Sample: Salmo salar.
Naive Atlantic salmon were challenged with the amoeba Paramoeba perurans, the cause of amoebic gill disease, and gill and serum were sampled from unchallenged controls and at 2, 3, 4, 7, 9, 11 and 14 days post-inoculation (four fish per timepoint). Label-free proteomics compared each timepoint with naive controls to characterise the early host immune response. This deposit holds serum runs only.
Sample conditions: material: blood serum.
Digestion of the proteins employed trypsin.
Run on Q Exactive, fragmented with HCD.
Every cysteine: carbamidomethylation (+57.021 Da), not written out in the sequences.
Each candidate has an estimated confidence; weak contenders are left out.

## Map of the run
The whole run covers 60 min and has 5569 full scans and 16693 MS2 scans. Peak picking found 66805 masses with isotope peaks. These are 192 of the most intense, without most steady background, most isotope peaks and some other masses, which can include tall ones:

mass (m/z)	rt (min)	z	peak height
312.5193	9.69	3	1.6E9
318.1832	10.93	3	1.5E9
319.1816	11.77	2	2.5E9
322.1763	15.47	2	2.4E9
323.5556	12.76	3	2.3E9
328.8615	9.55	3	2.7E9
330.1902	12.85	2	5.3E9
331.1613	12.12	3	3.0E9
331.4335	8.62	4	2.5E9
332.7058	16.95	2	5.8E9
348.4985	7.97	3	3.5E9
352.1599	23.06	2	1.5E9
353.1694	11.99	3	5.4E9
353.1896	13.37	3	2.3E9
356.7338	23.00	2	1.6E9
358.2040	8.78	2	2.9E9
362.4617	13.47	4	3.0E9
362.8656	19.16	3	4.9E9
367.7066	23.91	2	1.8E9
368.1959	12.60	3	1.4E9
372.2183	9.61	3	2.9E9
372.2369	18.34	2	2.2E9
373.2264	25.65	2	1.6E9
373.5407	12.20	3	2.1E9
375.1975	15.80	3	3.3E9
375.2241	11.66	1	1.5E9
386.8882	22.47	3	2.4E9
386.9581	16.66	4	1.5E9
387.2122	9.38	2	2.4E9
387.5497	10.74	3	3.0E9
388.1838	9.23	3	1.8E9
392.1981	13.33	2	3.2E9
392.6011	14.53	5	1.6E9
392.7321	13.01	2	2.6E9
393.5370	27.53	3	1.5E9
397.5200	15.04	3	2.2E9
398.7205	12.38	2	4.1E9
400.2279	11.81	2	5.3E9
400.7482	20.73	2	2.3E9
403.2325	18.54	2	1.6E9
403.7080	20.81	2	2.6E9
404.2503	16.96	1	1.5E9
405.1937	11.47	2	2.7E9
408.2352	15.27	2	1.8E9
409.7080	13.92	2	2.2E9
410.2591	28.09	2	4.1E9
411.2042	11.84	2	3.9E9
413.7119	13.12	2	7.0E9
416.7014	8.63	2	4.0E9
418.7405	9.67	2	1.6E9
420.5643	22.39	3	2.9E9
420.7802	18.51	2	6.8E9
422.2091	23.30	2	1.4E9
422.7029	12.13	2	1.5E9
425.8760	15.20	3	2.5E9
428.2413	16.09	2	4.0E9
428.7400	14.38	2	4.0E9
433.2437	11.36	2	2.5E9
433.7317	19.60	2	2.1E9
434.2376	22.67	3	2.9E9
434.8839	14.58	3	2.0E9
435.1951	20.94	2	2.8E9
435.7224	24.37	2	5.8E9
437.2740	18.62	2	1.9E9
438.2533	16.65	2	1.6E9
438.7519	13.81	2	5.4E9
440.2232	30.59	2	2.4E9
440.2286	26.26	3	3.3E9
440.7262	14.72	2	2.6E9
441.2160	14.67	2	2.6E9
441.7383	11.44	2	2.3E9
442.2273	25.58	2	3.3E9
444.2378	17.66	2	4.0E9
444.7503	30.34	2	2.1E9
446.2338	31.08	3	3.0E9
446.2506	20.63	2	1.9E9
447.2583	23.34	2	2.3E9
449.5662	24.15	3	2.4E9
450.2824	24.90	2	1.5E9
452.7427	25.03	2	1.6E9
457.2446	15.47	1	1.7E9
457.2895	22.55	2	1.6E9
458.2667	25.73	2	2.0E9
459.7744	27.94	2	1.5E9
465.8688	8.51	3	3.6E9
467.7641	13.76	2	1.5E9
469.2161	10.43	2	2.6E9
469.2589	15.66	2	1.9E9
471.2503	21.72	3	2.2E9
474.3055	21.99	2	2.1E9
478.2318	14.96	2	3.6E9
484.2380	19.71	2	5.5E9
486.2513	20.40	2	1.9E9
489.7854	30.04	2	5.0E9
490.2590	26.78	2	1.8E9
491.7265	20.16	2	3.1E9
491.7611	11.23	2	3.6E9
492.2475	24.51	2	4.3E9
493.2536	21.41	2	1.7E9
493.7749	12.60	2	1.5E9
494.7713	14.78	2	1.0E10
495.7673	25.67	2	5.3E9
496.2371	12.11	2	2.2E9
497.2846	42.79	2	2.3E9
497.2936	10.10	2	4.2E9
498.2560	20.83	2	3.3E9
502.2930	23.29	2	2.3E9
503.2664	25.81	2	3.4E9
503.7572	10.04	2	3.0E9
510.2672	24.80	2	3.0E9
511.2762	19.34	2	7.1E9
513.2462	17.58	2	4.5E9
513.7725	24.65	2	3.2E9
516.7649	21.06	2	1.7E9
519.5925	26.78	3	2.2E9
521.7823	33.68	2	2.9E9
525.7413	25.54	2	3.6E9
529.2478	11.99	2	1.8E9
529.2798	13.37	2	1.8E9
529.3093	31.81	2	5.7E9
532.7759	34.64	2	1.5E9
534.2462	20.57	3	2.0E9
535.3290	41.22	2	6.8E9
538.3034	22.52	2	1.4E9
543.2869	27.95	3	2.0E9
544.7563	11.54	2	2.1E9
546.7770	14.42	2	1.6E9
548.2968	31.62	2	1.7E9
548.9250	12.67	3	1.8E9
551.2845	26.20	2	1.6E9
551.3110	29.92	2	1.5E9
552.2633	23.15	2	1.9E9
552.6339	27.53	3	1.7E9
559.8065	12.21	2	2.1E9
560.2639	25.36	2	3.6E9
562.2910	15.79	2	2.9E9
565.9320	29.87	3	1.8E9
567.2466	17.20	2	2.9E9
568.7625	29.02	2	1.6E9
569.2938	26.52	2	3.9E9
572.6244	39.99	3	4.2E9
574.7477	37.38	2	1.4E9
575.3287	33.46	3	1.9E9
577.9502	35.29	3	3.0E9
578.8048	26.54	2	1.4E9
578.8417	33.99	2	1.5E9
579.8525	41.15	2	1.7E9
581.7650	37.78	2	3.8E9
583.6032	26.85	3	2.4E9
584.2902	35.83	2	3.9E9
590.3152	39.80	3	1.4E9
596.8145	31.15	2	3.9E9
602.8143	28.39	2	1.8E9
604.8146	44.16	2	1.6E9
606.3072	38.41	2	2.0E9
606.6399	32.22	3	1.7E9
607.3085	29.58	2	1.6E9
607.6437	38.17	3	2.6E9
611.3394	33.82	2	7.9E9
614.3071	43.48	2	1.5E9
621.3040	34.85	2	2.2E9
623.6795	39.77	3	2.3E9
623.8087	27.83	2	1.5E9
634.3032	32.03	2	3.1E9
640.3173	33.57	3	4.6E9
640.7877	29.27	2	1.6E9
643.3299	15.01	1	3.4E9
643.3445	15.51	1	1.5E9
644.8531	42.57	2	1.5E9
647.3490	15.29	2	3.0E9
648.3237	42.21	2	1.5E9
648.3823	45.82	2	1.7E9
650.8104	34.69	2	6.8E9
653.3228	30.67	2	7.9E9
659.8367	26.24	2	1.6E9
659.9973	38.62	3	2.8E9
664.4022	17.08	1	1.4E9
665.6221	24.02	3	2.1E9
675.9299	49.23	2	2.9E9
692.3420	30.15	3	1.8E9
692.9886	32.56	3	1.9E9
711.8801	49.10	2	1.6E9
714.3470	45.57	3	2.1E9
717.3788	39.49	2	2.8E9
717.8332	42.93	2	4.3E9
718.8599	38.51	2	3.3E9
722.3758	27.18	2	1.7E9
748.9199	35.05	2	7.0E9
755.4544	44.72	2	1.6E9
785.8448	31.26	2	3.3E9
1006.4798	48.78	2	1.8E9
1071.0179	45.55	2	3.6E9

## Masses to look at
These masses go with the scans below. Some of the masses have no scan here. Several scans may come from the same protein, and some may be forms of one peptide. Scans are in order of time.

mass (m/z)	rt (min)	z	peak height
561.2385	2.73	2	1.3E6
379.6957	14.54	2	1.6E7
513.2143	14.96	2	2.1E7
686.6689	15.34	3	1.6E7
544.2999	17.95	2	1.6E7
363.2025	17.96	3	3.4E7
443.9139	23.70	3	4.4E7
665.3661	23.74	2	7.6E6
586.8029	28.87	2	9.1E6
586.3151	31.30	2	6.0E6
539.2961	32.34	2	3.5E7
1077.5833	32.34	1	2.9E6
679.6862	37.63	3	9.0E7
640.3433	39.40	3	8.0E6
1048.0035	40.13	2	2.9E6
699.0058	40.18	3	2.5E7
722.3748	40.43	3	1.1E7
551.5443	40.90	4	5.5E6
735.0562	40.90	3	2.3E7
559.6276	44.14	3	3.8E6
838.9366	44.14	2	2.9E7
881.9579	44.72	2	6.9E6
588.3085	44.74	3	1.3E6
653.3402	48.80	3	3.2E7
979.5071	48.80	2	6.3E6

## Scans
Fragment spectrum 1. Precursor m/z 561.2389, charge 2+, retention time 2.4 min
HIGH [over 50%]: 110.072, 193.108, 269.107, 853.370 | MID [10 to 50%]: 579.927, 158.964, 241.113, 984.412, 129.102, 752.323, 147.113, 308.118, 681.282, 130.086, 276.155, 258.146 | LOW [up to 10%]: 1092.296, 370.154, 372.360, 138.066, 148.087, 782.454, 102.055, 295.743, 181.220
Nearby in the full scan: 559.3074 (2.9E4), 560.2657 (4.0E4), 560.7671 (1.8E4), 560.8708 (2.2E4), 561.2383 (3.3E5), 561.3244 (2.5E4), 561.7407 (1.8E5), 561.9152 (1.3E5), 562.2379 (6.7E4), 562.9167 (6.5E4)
Marked peaks: 102.06 = imm(E), 110.07 = imm(H), 129.10 = y1-H2O, 130.09 = y1-NH3, 147.11 = y1, 241.11 = a2, 258.15 = y2-H2O, 269.11 = b2, 276.16 = y2, 370.15 = b3, 681.28 = y6, 752.32 = y7, 853.37 = y8, 984.41 = y9
ID: HMTAGSCTEK, 99%
From: Apolipoprotein B-100 (LOC106571178, A0A1S3M854)

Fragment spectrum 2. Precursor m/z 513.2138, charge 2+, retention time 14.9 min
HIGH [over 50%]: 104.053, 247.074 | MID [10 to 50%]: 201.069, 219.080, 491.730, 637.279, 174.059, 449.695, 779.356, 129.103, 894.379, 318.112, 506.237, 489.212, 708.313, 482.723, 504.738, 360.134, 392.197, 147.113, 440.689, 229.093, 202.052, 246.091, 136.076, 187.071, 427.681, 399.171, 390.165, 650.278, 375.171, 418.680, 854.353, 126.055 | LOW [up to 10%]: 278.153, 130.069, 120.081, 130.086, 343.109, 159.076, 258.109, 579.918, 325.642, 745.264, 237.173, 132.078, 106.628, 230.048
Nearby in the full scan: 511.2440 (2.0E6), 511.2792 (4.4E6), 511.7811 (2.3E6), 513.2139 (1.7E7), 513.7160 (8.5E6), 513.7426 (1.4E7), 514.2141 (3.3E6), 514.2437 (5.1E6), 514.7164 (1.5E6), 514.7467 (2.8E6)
Marked peaks: 104.05 = imm(M), 129.10 = y1-H2O, 130.09 = y1-NH3, 147.11 = y1, 159.08 = int. DA-CO, 187.07 = int. DA, 219.08 = a2, 229.09 = int. NN, 246.09 = int. MN, 247.07 = b2, 258.11 = int. DAA, 278.15 = y2, 318.11 = b3, 360.13 = int. MNN, 375.17 = y3-NH3, 392.20 = y3, 489.21 = y4-NH3, 506.24 = y4, 637.28 = y5, 708.31 = y6, 779.36 = y7, 894.38 = y8
ID: MDAAMNNMK, 99%
From: Apolipoprotein B-100 (LOC106571178, A0A1S3M854)

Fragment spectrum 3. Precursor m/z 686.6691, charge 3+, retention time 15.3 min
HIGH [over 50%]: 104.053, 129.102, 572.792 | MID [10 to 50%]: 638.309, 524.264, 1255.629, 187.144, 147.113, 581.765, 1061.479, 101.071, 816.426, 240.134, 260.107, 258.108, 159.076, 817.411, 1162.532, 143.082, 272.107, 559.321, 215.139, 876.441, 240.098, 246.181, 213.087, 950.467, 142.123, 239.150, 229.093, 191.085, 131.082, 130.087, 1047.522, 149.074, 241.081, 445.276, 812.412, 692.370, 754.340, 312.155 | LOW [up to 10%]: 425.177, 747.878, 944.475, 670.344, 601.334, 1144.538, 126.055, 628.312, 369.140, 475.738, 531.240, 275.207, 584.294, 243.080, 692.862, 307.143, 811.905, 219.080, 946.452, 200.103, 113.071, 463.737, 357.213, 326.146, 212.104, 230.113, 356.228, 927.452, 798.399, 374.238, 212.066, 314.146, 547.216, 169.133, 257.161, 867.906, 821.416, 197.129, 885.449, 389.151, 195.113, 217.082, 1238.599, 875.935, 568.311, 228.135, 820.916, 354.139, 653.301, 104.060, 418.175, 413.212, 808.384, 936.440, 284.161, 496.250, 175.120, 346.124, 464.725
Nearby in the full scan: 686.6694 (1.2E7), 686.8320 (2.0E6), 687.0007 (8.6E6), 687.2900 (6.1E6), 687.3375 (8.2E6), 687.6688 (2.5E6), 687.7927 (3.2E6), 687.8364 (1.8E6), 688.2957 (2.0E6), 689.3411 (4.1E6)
Marked peaks: 101.07 = imm(Q), 104.05 = imm(M), 129.10 = y1-H2O, 130.09 = y1-NH3, 131.08 = a2, 147.11 = y1, 159.08 = b2, 246.18 = y2, 272.11 = b3-H2O, 312.16 = int. PDV, 314.15 = int. QNA, 356.23 = y3-H2O, 357.21 = y3-NH3, 374.24 = y3, 389.15 = int. MQE, 413.21 = int. NAQV, 418.18 = b4, 445.28 = y4, 463.74 = y8-H2O^2, 547.22 = b5, 559.32 = y5, 628.31 = y11^2, 670.34 = y6-NH3, 692.37 = y12^2, 747.88 = y13-NH3^2, 798.40 = y7-H2O, 811.91 = y14-H2O^2, 812.41 = y14-NH3^2, 816.43 = y7, 820.92 = y14^2, 821.42 = y14^2 isotope, 875.94 = y15-H2O^2, 876.44 = y15-NH3^2, 927.45 = y8-NH3, 944.48 = y8, 950.47 = y16^2, 1238.60 = y11-NH3, 1255.63 = y11
ID: ASMQEQKPDVQEQNAQVK, 99%
From: Apolipoprotein B-100 (LOC106571178, A0A1S3M854)

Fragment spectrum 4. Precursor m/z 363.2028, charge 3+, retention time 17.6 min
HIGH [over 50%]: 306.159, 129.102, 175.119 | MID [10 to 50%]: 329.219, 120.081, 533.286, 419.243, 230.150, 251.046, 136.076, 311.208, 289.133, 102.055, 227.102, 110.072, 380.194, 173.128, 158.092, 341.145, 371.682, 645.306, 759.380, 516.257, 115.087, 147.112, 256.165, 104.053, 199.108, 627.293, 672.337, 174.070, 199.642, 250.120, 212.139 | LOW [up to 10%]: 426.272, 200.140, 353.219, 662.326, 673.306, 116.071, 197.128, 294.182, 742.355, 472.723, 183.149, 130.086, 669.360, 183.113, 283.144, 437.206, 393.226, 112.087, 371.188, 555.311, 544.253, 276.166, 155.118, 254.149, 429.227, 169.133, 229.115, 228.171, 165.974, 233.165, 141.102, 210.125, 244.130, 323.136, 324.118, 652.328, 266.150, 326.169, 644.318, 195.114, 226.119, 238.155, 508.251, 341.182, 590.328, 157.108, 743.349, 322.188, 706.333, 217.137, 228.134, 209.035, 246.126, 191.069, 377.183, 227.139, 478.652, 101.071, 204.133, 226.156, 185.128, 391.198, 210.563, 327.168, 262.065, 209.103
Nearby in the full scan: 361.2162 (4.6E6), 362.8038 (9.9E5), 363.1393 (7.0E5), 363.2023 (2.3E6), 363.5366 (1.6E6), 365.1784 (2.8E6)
Marked peaks: 102.06 = imm(E), 104.05 = imm(M), 112.09 = imm(R-NH3), 157.11 = y1-H2O, 158.09 = y1-NH3, 169.13 = int. VP-CO, 175.12 = y1, 197.13 = int. VP, 199.11 = int. PE-CO, 200.14 = int. NI-CO, 210.13 = y3^2, 212.14 = b2-H2O, 227.10 = int. PE, 228.13 = int. NI, 228.17 = int. KV, 230.15 = b2, 289.13 = y2-NH3, 306.16 = y2, 311.21 = b3-H2O, 323.14 = int. PEN-H2O, 326.17 = int. VPE, 329.22 = b3, 341.15 = int. PEN, 371.19 = y6-H2O^2, 371.68 = y6-NH3^2, 380.19 = y6^2, 419.24 = y3, 426.27 = b4, 516.26 = y4-NH3, 533.29 = y4, 555.31 = b5, 644.32 = y5-H2O, 645.31 = y5-NH3, 652.33 = b6-NH3, 662.33 = y5, 669.36 = b6, 742.36 = y6-NH3, 759.38 = y6
ID: TKVPENIMR, 98%
From: Apolipoprotein B-100 (LOC106571178, A0A1S3M854)

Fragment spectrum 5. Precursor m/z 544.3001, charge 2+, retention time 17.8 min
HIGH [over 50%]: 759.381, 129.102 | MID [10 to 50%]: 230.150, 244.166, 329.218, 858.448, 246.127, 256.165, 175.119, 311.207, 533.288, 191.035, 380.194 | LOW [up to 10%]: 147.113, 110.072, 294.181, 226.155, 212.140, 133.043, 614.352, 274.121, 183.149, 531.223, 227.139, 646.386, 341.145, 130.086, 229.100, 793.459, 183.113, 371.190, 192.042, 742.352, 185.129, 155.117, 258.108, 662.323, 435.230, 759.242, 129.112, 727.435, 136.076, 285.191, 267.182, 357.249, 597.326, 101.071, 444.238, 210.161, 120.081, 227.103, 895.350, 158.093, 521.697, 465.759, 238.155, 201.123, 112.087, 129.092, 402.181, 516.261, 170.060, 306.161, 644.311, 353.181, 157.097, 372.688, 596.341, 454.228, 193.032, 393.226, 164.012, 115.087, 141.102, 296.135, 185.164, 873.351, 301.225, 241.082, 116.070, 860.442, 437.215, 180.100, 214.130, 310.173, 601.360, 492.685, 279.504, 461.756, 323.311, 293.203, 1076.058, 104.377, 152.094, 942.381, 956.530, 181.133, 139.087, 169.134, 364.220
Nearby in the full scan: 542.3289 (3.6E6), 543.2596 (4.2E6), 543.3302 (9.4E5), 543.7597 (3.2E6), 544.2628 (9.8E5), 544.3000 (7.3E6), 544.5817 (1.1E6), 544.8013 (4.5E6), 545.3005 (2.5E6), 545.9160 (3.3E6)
The same neutral mass as scan 4, at another charge and at about the same time. Recurring here: that scan's b2, b3, y1, y2, y4, y5, y6 and y6^2.
Marked peaks: 112.09 = imm(R-NH3), 129.11 = imm(R), 158.09 = y1-NH3, 175.12 = y1, 212.14 = b2-H2O, 227.10 = int. PE, 230.15 = b2, 301.23 = a3, 306.16 = y2, 311.21 = b3-H2O, 329.22 = b3, 341.15 = int. PEN, 371.19 = y6-H2O^2, 380.19 = y6^2, 454.23 = int. PENI, 516.26 = y4-NH3, 533.29 = y4, 644.31 = y5-H2O, 662.32 = y5, 742.35 = y6-NH3, 759.38 = y6, 858.45 = y7
ID: TKVPENIMR, 99%
From: Apolipoprotein B-100 (LOC106571178, A0A1S3M854)

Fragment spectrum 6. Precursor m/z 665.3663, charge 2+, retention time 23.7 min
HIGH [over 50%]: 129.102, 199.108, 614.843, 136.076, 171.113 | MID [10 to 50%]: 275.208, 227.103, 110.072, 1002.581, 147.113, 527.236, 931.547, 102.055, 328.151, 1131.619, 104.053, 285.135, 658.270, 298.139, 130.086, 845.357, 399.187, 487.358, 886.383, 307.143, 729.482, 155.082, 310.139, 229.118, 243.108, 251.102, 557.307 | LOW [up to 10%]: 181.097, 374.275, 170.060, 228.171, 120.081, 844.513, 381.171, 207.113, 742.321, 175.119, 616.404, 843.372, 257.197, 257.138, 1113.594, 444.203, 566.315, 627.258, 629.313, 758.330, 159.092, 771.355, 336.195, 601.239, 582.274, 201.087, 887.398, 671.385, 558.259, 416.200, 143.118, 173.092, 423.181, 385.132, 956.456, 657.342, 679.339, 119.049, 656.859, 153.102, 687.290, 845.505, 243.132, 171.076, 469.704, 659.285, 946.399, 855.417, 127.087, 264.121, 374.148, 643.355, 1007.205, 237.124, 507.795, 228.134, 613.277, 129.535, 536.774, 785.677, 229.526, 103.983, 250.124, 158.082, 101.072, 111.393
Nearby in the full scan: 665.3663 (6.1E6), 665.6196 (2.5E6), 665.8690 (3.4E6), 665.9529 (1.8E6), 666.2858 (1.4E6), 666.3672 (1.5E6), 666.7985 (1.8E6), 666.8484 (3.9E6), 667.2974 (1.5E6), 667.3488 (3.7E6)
Marked peaks: 102.06 = imm(E), 129.10 = y1-H2O, 130.09 = y1-NH3, 147.11 = y1, 171.11 = a2, 173.09 = int. EA-CO, 181.10 = b2-H2O, 199.11 = b2, 201.09 = int. EA, 227.10 = int. PE, 228.17 = int. VK, 229.12 = int. DL, 243.13 = int. LE, 257.20 = y2-H2O, 275.21 = y2, 298.14 = int. PEA, 310.14 = b3-H2O, 328.15 = b3, 374.28 = y3, 381.17 = b4-H2O, 399.19 = b4, 487.36 = y4, 557.31 = y10-H2O^2, 566.32 = y10^2, 601.24 = b6, 614.84 = y11^2, 616.40 = y5, 656.86 = prec-NH3^2, 729.48 = y6, 843.37 = b8, 844.51 = y7, 931.55 = y8, 956.46 = b9, 1002.58 = y9, 1131.62 = y10
ID: TPEASDLELVKK, 99%
From: Apolipoprotein B-100 (LOC106571178, A0A1S3M854)
Probably mixed in: HFNQMLDYTSAENHCK/3 at m/z 665.62, with 285.14 = b2, 307.14 = y2, 444.20 = y3, 527.24 = b4, 687.29 = y5, 771.36 = b6, 845.36 = y7, 886.38 = b7, 946.40 = y8

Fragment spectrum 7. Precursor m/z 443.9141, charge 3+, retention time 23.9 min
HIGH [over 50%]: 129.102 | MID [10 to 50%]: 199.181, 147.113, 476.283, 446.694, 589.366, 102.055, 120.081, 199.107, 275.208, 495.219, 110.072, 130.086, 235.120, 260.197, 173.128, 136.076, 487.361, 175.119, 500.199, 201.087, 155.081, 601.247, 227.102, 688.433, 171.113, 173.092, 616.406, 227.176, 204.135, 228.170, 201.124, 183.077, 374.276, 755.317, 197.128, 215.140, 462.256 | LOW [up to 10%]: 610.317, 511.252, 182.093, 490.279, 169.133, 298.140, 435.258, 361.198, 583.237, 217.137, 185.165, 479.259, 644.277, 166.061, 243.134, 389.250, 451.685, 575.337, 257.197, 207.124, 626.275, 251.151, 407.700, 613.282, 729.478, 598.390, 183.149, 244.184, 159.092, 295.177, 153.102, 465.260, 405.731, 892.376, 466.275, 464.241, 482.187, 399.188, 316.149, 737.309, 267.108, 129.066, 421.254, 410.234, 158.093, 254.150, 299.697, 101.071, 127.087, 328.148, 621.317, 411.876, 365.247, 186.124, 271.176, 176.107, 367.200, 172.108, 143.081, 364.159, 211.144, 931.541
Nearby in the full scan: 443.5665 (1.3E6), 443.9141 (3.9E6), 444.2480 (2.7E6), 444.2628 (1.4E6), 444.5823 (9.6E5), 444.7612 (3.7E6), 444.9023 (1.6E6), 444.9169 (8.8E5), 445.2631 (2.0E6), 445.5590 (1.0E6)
The same neutral mass as scan 6, in a different charge state and at about the same time. The peaks in common include that scan's b6, y1, y2, y3, y4, y5, y6 and y8.
Marked peaks: 102.06 = imm(E), 129.10 = y1-H2O, 130.09 = y1-NH3, 147.11 = y1, 171.11 = a2, 199.11 = b2, 244.18 = y4^2, 257.20 = y2-H2O, 275.21 = y2, 299.70 = y5-H2O^2, 328.15 = b3, 365.25 = y6^2, 374.28 = y3, 399.19 = b4, 410.23 = y11^3, 466.28 = y8^2, 487.36 = y4, 583.24 = b6-H2O, 598.39 = y5-H2O, 601.25 = b6, 616.41 = y5, 729.48 = y6, 931.54 = y8
ID: TPEASDLELVKK, 99%
From: Apolipoprotein B-100 (LOC106571178, A0A1S3M854)
Probably mixed in: IIIPHEDGSYGK/3 at m/z 443.57, with 204.14 = y2, 227.18 = b2, 367.20 = y3, 511.25 = y5, 626.28 = y6, 755.32 = y7, 892.38 = y8

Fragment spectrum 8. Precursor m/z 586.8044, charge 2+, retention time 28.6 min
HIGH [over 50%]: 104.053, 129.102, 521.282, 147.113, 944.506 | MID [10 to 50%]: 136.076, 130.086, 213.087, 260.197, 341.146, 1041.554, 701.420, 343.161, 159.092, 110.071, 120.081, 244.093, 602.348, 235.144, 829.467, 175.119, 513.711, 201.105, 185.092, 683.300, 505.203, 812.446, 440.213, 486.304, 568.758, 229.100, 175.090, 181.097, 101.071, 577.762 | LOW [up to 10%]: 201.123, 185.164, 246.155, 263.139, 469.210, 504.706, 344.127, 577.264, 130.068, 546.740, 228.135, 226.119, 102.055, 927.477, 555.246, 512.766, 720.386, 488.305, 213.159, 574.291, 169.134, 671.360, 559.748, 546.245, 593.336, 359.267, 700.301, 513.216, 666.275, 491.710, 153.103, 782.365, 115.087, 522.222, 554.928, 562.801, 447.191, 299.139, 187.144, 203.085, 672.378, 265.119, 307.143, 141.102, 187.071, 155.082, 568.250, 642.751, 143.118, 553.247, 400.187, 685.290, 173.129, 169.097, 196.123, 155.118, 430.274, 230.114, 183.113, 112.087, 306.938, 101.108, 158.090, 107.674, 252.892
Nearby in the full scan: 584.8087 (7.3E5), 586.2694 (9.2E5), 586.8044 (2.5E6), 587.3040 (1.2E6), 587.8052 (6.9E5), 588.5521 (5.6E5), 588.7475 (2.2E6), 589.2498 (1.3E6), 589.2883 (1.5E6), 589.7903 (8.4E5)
Marked peaks: 101.07 = imm(Q), 101.11 = imm(K), 102.06 = imm(E), 104.05 = imm(M), 129.10 = y1-H2O, 130.09 = y1-NH3, 147.11 = y1, 201.11 = a2, 229.10 = b2, 260.20 = y2, 341.15 = int. PDQ, 343.16 = int. DQV, 344.13 = b3, 359.27 = y3, 440.21 = int. PDQV, 488.31 = y4, 512.77 = y9-NH3^2, 521.28 = y9^2, 553.25 = b5-H2O, 602.35 = y5, 683.30 = int. PDQVNE, 685.29 = b6, 701.42 = y6, 812.45 = y7-NH3, 829.47 = y7, 927.48 = y8-NH3, 944.51 = y8, 1041.55 = y9
ID: MPDQVNEVLK, 99%
From: Apolipoprotein B-100 (LOC106571178, A0A1S3M854)

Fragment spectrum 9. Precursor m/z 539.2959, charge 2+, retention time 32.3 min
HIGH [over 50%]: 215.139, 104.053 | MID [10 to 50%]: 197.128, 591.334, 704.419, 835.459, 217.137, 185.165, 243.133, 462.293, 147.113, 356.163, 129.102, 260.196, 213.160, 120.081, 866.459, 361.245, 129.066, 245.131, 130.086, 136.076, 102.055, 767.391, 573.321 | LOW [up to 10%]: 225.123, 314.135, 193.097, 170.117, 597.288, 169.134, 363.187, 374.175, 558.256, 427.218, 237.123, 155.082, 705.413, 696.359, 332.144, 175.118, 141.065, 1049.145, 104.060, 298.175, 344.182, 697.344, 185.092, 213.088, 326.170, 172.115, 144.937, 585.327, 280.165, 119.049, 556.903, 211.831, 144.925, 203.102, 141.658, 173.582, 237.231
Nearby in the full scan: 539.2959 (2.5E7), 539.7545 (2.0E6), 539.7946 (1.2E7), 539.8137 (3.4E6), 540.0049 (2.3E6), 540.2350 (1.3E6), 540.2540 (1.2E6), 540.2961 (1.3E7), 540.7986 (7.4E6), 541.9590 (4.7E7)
Marked peaks: 102.06 = a1, 104.05 = imm(M), 129.10 = y1-H2O, 130.09 = y1-NH3, 147.11 = y1, 185.09 = int. TT-H2O, 203.10 = int. TT, 215.14 = a2, 217.14 = int. IM-CO, 225.12 = b2-H2O, 243.13 = b2, 245.13 = int. IM, 260.20 = y2, 314.14 = int. ETT-H2O, 326.17 = int. LET-H2O, 332.14 = int. ETT, 344.18 = int. LET, 356.16 = b3-H2O, 361.25 = y3, 374.18 = b3, 462.29 = y4, 573.32 = y5-H2O, 591.33 = y5, 704.42 = y6, 835.46 = y7
ID: EIMLETTLK, 99%
From: Apolipoprotein B-100 (LOC106571178, A0A1S3M854)
Probably mixed in: VIVAVSFSEK/2 at m/z 539.81, with 213.16 = b2, 363.19 = y3, 597.29 = y5, 696.36 = y6, 767.39 = y7, 866.46 = y8

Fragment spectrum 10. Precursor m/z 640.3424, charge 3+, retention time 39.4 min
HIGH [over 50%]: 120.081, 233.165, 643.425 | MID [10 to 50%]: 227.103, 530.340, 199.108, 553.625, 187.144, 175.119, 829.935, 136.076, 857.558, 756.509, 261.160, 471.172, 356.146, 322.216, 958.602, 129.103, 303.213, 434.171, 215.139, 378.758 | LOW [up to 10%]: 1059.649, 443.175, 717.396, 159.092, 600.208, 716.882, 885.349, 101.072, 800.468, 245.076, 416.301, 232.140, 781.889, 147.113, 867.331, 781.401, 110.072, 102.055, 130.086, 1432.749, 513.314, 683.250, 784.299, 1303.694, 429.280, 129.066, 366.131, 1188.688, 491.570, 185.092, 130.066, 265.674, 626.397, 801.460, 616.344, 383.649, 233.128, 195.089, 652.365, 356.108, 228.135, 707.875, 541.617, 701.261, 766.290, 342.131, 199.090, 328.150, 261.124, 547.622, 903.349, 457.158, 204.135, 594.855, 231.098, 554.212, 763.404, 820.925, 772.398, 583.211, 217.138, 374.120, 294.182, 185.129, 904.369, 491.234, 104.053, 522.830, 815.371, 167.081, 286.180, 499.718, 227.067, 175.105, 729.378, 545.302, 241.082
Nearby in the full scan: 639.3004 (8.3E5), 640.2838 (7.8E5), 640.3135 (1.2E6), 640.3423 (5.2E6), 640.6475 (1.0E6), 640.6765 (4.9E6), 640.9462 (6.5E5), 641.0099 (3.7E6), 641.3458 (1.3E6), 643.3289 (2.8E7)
Marked peaks: 102.06 = imm(E), 120.08 = imm(F), 175.12 = y1, 187.14 = int. TI-CO, 199.11 = int. PE-CO, 215.14 = int. TI, 227.07 = int. ED-H2O, 227.10 = int. PE, 228.14 = int. LN, 231.10 = int. ET, 233.17 = a2, 245.08 = int. ED, 261.16 = b2, 265.67 = y4^2, 303.21 = y2, 322.22 = y5^2, 356.11 = int. EED-H2O, 356.15 = int. PEE, 374.12 = int. EED, 378.76 = y6^2, 416.30 = y3, 429.28 = y7^2, 471.17 = int. PEED, 513.31 = y4-NH3, 530.34 = y4, 553.63 = y14^3, 594.86 = y10^2, 626.40 = y5-NH3, 643.43 = y5, 652.37 = y11^2, 701.26 = int. PEEDET, 707.88 = y12-H2O^2, 716.88 = y12^2, 756.51 = y6, 772.40 = y13-H2O^2, 781.40 = y13^2, 820.93 = y14-H2O^2, 829.94 = y14^2, 857.56 = y7, 958.60 = y8, 1059.65 = y9, 1188.69 = y10, 1432.75 = y12
ID: LFPEEDETTTILNIKR, 99%
From: Apolipoprotein B-100 (LOC106571178, A0A1S3M854)

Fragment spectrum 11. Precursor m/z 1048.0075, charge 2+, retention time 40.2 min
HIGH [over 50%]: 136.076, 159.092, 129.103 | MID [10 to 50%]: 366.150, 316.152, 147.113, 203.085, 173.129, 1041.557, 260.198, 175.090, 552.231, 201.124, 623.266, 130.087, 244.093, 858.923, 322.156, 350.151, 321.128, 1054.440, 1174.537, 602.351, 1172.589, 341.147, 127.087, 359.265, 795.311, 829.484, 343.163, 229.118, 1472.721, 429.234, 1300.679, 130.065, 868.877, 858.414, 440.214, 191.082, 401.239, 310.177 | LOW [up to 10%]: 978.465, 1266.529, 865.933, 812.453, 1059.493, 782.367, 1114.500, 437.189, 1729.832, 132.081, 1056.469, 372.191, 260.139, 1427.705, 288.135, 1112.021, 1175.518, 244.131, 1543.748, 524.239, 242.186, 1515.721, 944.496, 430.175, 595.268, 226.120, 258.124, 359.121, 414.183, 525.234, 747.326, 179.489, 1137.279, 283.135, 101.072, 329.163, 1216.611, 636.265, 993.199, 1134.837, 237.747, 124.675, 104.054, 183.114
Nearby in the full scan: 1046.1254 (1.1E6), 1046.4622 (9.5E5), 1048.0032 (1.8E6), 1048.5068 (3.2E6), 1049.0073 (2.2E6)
Against scan 8, the neutral mass is about 922.41 Da heavier. The peaks in common include scan 8's y1, y2, y3, y5, y7, y8 and y9. Shifted by that mass: that scan's b3 to 1266.53 (b11 here).
Marked peaks: 101.07 = imm(Q), 104.05 = imm(M), 129.10 = y1-H2O, 130.09 = y1-NH3, 136.08 = imm(Y), 147.11 = y1, 159.09 = imm(W), 175.09 = a2, 201.12 = int. EV-CO, 203.09 = b2, 229.12 = int. EV, 242.19 = y2-H2O, 244.09 = int. DQ, 244.13 = int. DK, 258.12 = int. WA, 260.20 = y2, 322.16 = int. YW-CO, 341.15 = int. PDQ, 343.16 = int. DQV, 350.15 = int. YW, 359.27 = y3, 366.15 = b3, 430.18 = int. WAGD, 440.21 = int. PDQV, 552.23 = b4, 595.27 = a5, 602.35 = y5, 623.27 = b5, 747.33 = b13^2, 795.31 = b7, 812.45 = y7-NH3, 829.48 = y7, 868.88 = b15^2, 944.50 = y8, 1041.56 = y9, 1054.44 = b9, 1172.59 = y10, 1266.53 = b11, 1300.68 = y11, 1472.72 = y13, 1543.75 = y14, 1729.83 = y15
ID: AMYWAGDKMPDQVNEVLK, 99%
From: Apolipoprotein B-100 (LOC106571178, A0A1S3M854)

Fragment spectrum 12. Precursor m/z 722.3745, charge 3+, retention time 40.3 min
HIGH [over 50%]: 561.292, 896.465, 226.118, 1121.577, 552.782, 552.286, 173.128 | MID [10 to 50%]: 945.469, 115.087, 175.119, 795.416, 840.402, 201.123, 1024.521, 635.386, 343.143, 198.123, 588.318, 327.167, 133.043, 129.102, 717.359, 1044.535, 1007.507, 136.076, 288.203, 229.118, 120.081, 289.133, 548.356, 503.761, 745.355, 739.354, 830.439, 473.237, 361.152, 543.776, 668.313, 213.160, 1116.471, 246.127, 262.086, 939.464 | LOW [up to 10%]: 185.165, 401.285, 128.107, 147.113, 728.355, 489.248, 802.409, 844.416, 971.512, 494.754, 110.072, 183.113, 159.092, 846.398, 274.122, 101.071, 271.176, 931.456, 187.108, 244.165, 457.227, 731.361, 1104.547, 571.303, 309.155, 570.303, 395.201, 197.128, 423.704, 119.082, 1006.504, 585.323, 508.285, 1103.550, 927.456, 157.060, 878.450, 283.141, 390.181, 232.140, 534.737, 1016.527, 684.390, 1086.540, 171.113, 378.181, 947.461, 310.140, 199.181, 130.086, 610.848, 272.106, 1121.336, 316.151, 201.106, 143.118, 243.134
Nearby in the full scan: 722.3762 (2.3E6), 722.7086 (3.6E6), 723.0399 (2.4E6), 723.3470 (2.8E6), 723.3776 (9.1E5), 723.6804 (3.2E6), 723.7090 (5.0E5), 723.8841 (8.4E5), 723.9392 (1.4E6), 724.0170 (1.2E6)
Marked peaks: 101.07 = imm(Q), 120.08 = imm(F), 133.04 = imm(C(cam)), 173.13 = a2, 175.12 = y1, 183.11 = b2-H2O, 197.13 = int. VP, 198.12 = int. PQ-CO, 201.12 = b2, 226.12 = int. PQ, 229.12 = int. VE, 243.13 = int. EI, 262.09 = int. TC, 271.18 = y2-NH3, 288.20 = y2, 289.13 = int. CK, 309.16 = int. PQT-H2O, 327.17 = int. PQT, 343.14 = b3-H2O, 361.15 = b3, 390.18 = int. TCK, 401.29 = y3, 457.23 = int. VEID, 473.24 = b8^2, 489.25 = b4, 503.76 = y8-H2O^2, 548.36 = y4, 552.29 = y9-H2O^2, 552.78 = y9-NH3^2, 561.29 = y9^2, 570.30 = b5-H2O, 571.30 = b10^2, 588.32 = b5, 635.39 = y5, 717.36 = b6, 795.42 = y6, 830.44 = b7, 878.45 = y7-H2O, 896.47 = y7, 927.46 = b8-H2O, 939.46 = b16^2, 945.47 = b8, 1006.50 = y8-H2O, 1007.51 = y8-NH3, 1024.52 = y8, 1044.54 = b9, 1104.55 = y9-NH3, 1121.58 = y9
ID: VTCKVEIDVPQTCSFILR, 99%
From: Apolipoprotein B-100 (LOC106571178, A0A1S3M854)
Probably mixed in: VTMEHSGMSVGLVTACLYGR/3 at m/z 723.35, with 232.14 = y2, 395.20 = y3, 508.29 = y4, 668.31 = y5, 739.35 = y6, 840.40 = y7

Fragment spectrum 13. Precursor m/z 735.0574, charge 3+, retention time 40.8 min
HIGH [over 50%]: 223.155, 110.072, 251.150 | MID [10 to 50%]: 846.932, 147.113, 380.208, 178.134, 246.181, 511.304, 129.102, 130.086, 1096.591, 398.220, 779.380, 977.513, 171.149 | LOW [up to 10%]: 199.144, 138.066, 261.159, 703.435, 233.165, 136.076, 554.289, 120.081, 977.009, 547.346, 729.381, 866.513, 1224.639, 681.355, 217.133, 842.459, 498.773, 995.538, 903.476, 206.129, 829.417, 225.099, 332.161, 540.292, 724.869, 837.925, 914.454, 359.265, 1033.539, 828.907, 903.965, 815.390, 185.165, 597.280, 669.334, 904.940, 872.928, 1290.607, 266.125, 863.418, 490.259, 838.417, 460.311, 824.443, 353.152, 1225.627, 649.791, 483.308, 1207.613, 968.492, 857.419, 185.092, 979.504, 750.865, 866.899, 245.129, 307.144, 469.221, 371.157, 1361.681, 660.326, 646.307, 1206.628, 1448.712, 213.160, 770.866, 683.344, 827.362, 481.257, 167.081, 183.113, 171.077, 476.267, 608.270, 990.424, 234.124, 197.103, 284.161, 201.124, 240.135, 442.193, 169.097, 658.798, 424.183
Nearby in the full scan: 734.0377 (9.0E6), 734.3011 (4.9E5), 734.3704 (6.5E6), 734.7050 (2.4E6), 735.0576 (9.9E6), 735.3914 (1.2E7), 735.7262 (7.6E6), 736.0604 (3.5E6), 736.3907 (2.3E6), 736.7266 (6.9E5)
Marked peaks: 110.07 = imm(H), 120.08 = imm(F), 129.10 = y1-H2O, 130.09 = y1-NH3, 136.08 = imm(Y), 147.11 = y1, 185.17 = int. LV-CO, 197.10 = int. SH-CO, 213.16 = int. LV, 217.13 = int. PF-CO, 223.16 = a2, 225.10 = int. SH, 233.17 = int. IF-CO, 245.13 = int. PF, 246.18 = y2, 251.15 = b2, 261.16 = int. IF, 266.13 = int. HQ, 332.16 = int. PFS, 359.27 = y3, 380.21 = b3-H2O, 398.22 = b3, 460.31 = y4, 469.22 = int. PFSH, 481.26 = b8-H2O^2, 483.31 = a4, 490.26 = b8^2, 511.30 = b4, 540.29 = y10-NH3^2, 547.35 = y5, 554.29 = b9^2, 597.28 = int. PFSHQ, 660.33 = b11-H2O^2, 669.33 = b11^2, 681.36 = y12^2, 703.44 = y7, 724.87 = y13^2, 729.38 = prec-NH3^3, 750.87 = b12^2, 770.87 = b13-NH3^2, 779.38 = b13^2, 824.44 = b7-H2O, 828.91 = b14^2, 837.93 = y15-H2O^2, 838.42 = y15-NH3^2, 842.46 = b7, 846.93 = y15^2, 863.42 = b15-H2O^2, 866.51 = y8, 903.48 = y16^2, 914.45 = b16-NH3^2, 968.49 = y17-NH3^2, 977.01 = y17^2, 977.51 = y9-H2O, 979.50 = b8, 995.54 = y9, 1033.54 = y18^2, 1096.59 = y10, 1206.63 = y11-H2O, 1207.61 = y11-NH3, 1224.64 = y11, 1361.68 = y12, 1448.71 = y13
ID: HIFLPFSHQTEYGVSTLVK, 99%
From: Apolipoprotein B-100 (LOC106571178, A0A1S3M854)

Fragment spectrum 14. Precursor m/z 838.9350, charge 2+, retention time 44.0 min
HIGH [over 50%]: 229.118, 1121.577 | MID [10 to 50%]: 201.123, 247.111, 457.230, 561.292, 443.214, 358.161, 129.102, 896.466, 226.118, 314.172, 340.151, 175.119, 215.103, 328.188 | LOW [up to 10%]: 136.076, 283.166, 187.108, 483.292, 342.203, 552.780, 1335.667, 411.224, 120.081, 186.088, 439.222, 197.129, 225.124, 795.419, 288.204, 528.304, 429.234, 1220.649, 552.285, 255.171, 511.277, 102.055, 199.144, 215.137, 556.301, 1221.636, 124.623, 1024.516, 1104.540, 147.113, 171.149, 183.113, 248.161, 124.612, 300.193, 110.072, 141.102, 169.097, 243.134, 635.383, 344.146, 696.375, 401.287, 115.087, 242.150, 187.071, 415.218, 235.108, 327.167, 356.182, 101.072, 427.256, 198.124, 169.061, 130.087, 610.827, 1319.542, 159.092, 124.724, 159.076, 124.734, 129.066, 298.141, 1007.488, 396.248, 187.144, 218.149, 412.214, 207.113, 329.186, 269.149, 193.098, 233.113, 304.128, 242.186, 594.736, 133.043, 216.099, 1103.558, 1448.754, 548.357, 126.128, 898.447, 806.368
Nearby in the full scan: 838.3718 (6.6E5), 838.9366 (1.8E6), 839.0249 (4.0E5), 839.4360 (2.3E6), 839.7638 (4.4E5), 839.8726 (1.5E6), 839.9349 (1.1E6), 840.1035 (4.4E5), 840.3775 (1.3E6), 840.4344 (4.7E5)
Compared with scan 12, this peptide measures about 488.25 Da lighter. Shared peaks include that scan's y3, y4, y5, y6, y7, y8, y9 and y9^2. Moved by the same mass: that scan's b6 to 229.12 (b2 here), b7 to 342.20 (b3 here), b8 to 457.23 (b4 here), b9 to 556.30 (b5 here).
Marked peaks: 101.07 = imm(Q), 102.06 = imm(E), 120.08 = imm(F), 133.04 = imm(C(cam)), 175.12 = y1, 187.11 = int. DV-CO, 197.13 = int. VP, 198.12 = int. PQ-CO, 201.12 = a2, 207.11 = int. SF-CO, 215.10 = int. DV, 215.14 = int. EI-CO, 225.12 = int. EI-H2O, 226.12 = int. PQ, 229.12 = b2, 235.11 = int. SF, 243.13 = int. EI, 288.20 = y2, 327.17 = int. PQT, 328.19 = int. IDV, 340.15 = int. EID-H2O, 342.20 = b3, 358.16 = int. EID, 401.29 = y3, 429.23 = a4, 439.22 = b4-H2O, 457.23 = b4, 528.30 = a5, 548.36 = y4, 552.29 = y9-H2O^2, 552.78 = y9-NH3^2, 556.30 = b5, 561.29 = y9^2, 610.83 = y10^2, 635.38 = y5, 795.42 = y6, 896.47 = y7, 1024.52 = y8, 1103.56 = y9-H2O, 1121.58 = y9, 1220.65 = y10, 1335.67 = y11, 1448.75 = y12
ID: VEIDVPQTCSFILR, 99%
From: Apolipoprotein B-100 (LOC106571178, A0A1S3M854)

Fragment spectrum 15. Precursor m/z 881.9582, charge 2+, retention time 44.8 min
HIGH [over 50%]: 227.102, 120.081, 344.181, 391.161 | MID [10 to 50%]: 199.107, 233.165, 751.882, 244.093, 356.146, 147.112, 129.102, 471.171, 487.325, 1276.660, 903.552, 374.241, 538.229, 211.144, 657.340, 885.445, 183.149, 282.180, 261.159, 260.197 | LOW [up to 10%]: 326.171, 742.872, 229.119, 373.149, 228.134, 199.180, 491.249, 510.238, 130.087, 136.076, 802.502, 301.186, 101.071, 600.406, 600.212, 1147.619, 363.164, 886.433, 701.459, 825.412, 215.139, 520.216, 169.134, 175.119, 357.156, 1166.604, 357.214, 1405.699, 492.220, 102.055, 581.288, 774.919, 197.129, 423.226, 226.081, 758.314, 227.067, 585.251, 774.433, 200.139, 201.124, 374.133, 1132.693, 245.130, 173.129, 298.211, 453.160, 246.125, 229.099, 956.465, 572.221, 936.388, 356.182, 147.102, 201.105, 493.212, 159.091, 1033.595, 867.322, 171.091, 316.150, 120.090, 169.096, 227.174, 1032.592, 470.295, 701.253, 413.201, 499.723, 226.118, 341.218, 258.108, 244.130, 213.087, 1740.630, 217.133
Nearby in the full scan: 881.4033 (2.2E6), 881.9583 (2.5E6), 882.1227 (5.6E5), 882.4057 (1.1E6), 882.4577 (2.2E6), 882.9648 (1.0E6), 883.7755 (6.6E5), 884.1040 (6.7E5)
Compared with scan 10, this peptide measures about 156.10 Da lighter. Shared peaks include that scan's b2. Shifted by that mass: scan 10's y2 to 147.11 (y1 here), y3 to 260.20 (y2 here), y4 to 374.24 (y3 here), y5 to 487.33 (y4 here), y6 to 600.41 (y5 here).
Marked peaks: 102.06 = imm(E), 120.08 = imm(F), 129.10 = y1-H2O, 130.09 = y1-NH3, 147.11 = y1, 233.17 = a2, 260.20 = y2, 261.16 = b2, 341.22 = int. ILN, 356.15 = int. PEE, 357.21 = y3-NH3, 374.24 = y3, 470.30 = y4-NH3, 471.17 = int. PEED, 487.33 = y4, 600.21 = int. PEEDE, 600.41 = y5, 701.46 = y6, 742.87 = y13-H2O^2, 751.88 = y13^2, 802.50 = y7, 825.41 = y14^2, 903.55 = y8, 1032.59 = y9, 1033.60 = y9 isotope, 1147.62 = y10, 1276.66 = y11, 1405.70 = y12
ID: LFPEEDETTTILNIK, 99%
From: Apolipoprotein B-100 (LOC106571178, A0A1S3M854)

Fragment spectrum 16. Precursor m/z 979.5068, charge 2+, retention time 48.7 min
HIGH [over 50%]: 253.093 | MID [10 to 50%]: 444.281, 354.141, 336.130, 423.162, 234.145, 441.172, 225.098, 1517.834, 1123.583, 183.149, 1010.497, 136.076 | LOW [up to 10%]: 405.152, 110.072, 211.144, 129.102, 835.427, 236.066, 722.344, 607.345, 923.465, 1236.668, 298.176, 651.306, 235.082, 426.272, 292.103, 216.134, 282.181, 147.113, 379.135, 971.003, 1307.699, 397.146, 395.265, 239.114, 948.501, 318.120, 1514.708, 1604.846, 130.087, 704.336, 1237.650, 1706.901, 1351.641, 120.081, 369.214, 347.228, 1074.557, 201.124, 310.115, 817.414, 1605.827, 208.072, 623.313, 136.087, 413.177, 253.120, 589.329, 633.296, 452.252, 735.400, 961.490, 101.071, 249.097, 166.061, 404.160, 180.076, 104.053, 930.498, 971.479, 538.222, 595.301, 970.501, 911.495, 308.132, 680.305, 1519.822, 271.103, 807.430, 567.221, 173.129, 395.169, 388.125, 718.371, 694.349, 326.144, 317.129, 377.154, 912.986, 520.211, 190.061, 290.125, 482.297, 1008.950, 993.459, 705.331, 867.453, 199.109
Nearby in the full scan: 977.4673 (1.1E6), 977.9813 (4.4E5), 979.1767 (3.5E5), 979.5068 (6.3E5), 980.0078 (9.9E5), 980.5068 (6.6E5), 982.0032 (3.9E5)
Marked peaks: 101.07 = imm(Q), 104.05 = imm(M), 110.07 = imm(H), 129.10 = y1-H2O, 130.09 = y1-NH3, 136.08 = imm(Y), 147.11 = y1, 173.13 = int. IS-CO, 183.15 = int. PL-CO, 201.12 = int. IS, 211.14 = int. PL, 216.13 = y2-H2O, 225.10 = a2, 234.15 = y2, 235.08 = b2-H2O, 239.11 = int. HT, 253.09 = b2, 282.18 = int. PLA, 298.18 = int. SPL, 317.13 = int. GMQ, 326.14 = a3, 336.13 = b3-H2O, 347.23 = y3, 354.14 = b3, 369.21 = int. SPLA, 395.27 = int. PLAI, 404.16 = int. SGMQ, 413.18 = a4, 423.16 = b4-H2O, 426.27 = y4-H2O, 441.17 = b4, 444.28 = y4, 520.21 = b5-H2O, 538.22 = b5, 589.33 = y5-H2O, 607.35 = y5, 623.31 = a6, 633.30 = b6-H2O, 651.31 = b6, 694.35 = a7, 704.34 = b7-H2O, 718.37 = y6-NH3, 722.34 = b7, 735.40 = y6, 807.43 = a8, 817.41 = b8-H2O, 835.43 = b8, 912.99 = y17-H2O^2, 923.47 = y8, 930.50 = b9-H2O, 948.50 = b9, 970.50 = prec-H2O^2, 971.00 = prec-NH3^2, 993.46 = y9-NH3, 1010.50 = y9, 1074.56 = b11-H2O, 1123.58 = y10, 1236.67 = y11, 1307.70 = y12, 1514.71 = b14, 1517.83 = y14
ID: DHTSPLAIISGMQYPLSK, 99%
From: Apolipoprotein B-100 (LOC106571178, A0A1S3M854)

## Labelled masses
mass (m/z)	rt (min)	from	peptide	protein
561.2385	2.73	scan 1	HMTAGSCTEK	Apolipoprotein B-100 (A0A1S3M854)
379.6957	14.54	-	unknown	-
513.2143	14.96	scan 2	MDAAMNNMK	Apolipoprotein B-100 (A0A1S3M854)
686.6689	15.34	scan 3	ASMQEQKPDVQEQNAQVK	Apolipoprotein B-100 (A0A1S3M854)
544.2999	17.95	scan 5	TKVPENIMR	Apolipoprotein B-100 (A0A1S3M854)
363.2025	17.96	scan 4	TKVPENIMR	Apolipoprotein B-100 (A0A1S3M854)
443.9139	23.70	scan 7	TPEASDLELVKK	Apolipoprotein B-100 (A0A1S3M854)
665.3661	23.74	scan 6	TPEASDLELVKK	Apolipoprotein B-100 (A0A1S3M854)
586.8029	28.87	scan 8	MPDQVNEVLK	Apolipoprotein B-100 (A0A1S3M854)
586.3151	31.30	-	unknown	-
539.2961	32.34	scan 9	EIMLETTLK	Apolipoprotein B-100 (A0A1S3M854)
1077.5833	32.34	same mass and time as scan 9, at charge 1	EIMLETTLK	Apolipoprotein B-100 (A0A1S3M854)
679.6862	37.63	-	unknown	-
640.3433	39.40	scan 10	LFPEEDETTTILNIKR	Apolipoprotein B-100 (A0A1S3M854)
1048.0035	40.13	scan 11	AMYWAGDKMPDQVNEVLK	Apolipoprotein B-100 (A0A1S3M854)
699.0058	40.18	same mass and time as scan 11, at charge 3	AMYWAGDKMPDQVNEVLK	Apolipoprotein B-100 (A0A1S3M854)
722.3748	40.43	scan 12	VTCKVEIDVPQTCSFILR	Apolipoprotein B-100 (A0A1S3M854)
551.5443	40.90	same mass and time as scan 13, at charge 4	HIFLPFSHQTEYGVSTLVK	Apolipoprotein B-100 (A0A1S3M854)
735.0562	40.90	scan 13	HIFLPFSHQTEYGVSTLVK	Apolipoprotein B-100 (A0A1S3M854)
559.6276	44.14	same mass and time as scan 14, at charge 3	VEIDVPQTCSFILR	Apolipoprotein B-100 (A0A1S3M854)
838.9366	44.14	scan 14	VEIDVPQTCSFILR	Apolipoprotein B-100 (A0A1S3M854)
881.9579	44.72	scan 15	LFPEEDETTTILNIK	Apolipoprotein B-100 (A0A1S3M854)
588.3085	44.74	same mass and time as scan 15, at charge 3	LFPEEDETTTILNIK	Apolipoprotein B-100 (A0A1S3M854)
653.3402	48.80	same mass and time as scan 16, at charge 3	DHTSPLAIISGMQYPLSK	Apolipoprotein B-100 (A0A1S3M854)
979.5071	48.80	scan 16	DHTSPLAIISGMQYPLSK	Apolipoprotein B-100 (A0A1S3M854)

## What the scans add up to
- Scans 1, 2, 3, 4, 5, 6, 7, 8, 9, 10, 11, 12, 13, 14, 15 and 16: 14 peptides of Apolipoprotein B-100 (LOC106571178, A0A1S3M854). These scans cover residues 68-85, 135-150, 209-226, 244-272, 558-569, 573-590, 640-648, 666-674, 713-730 and 741-749 of its 3313 residues.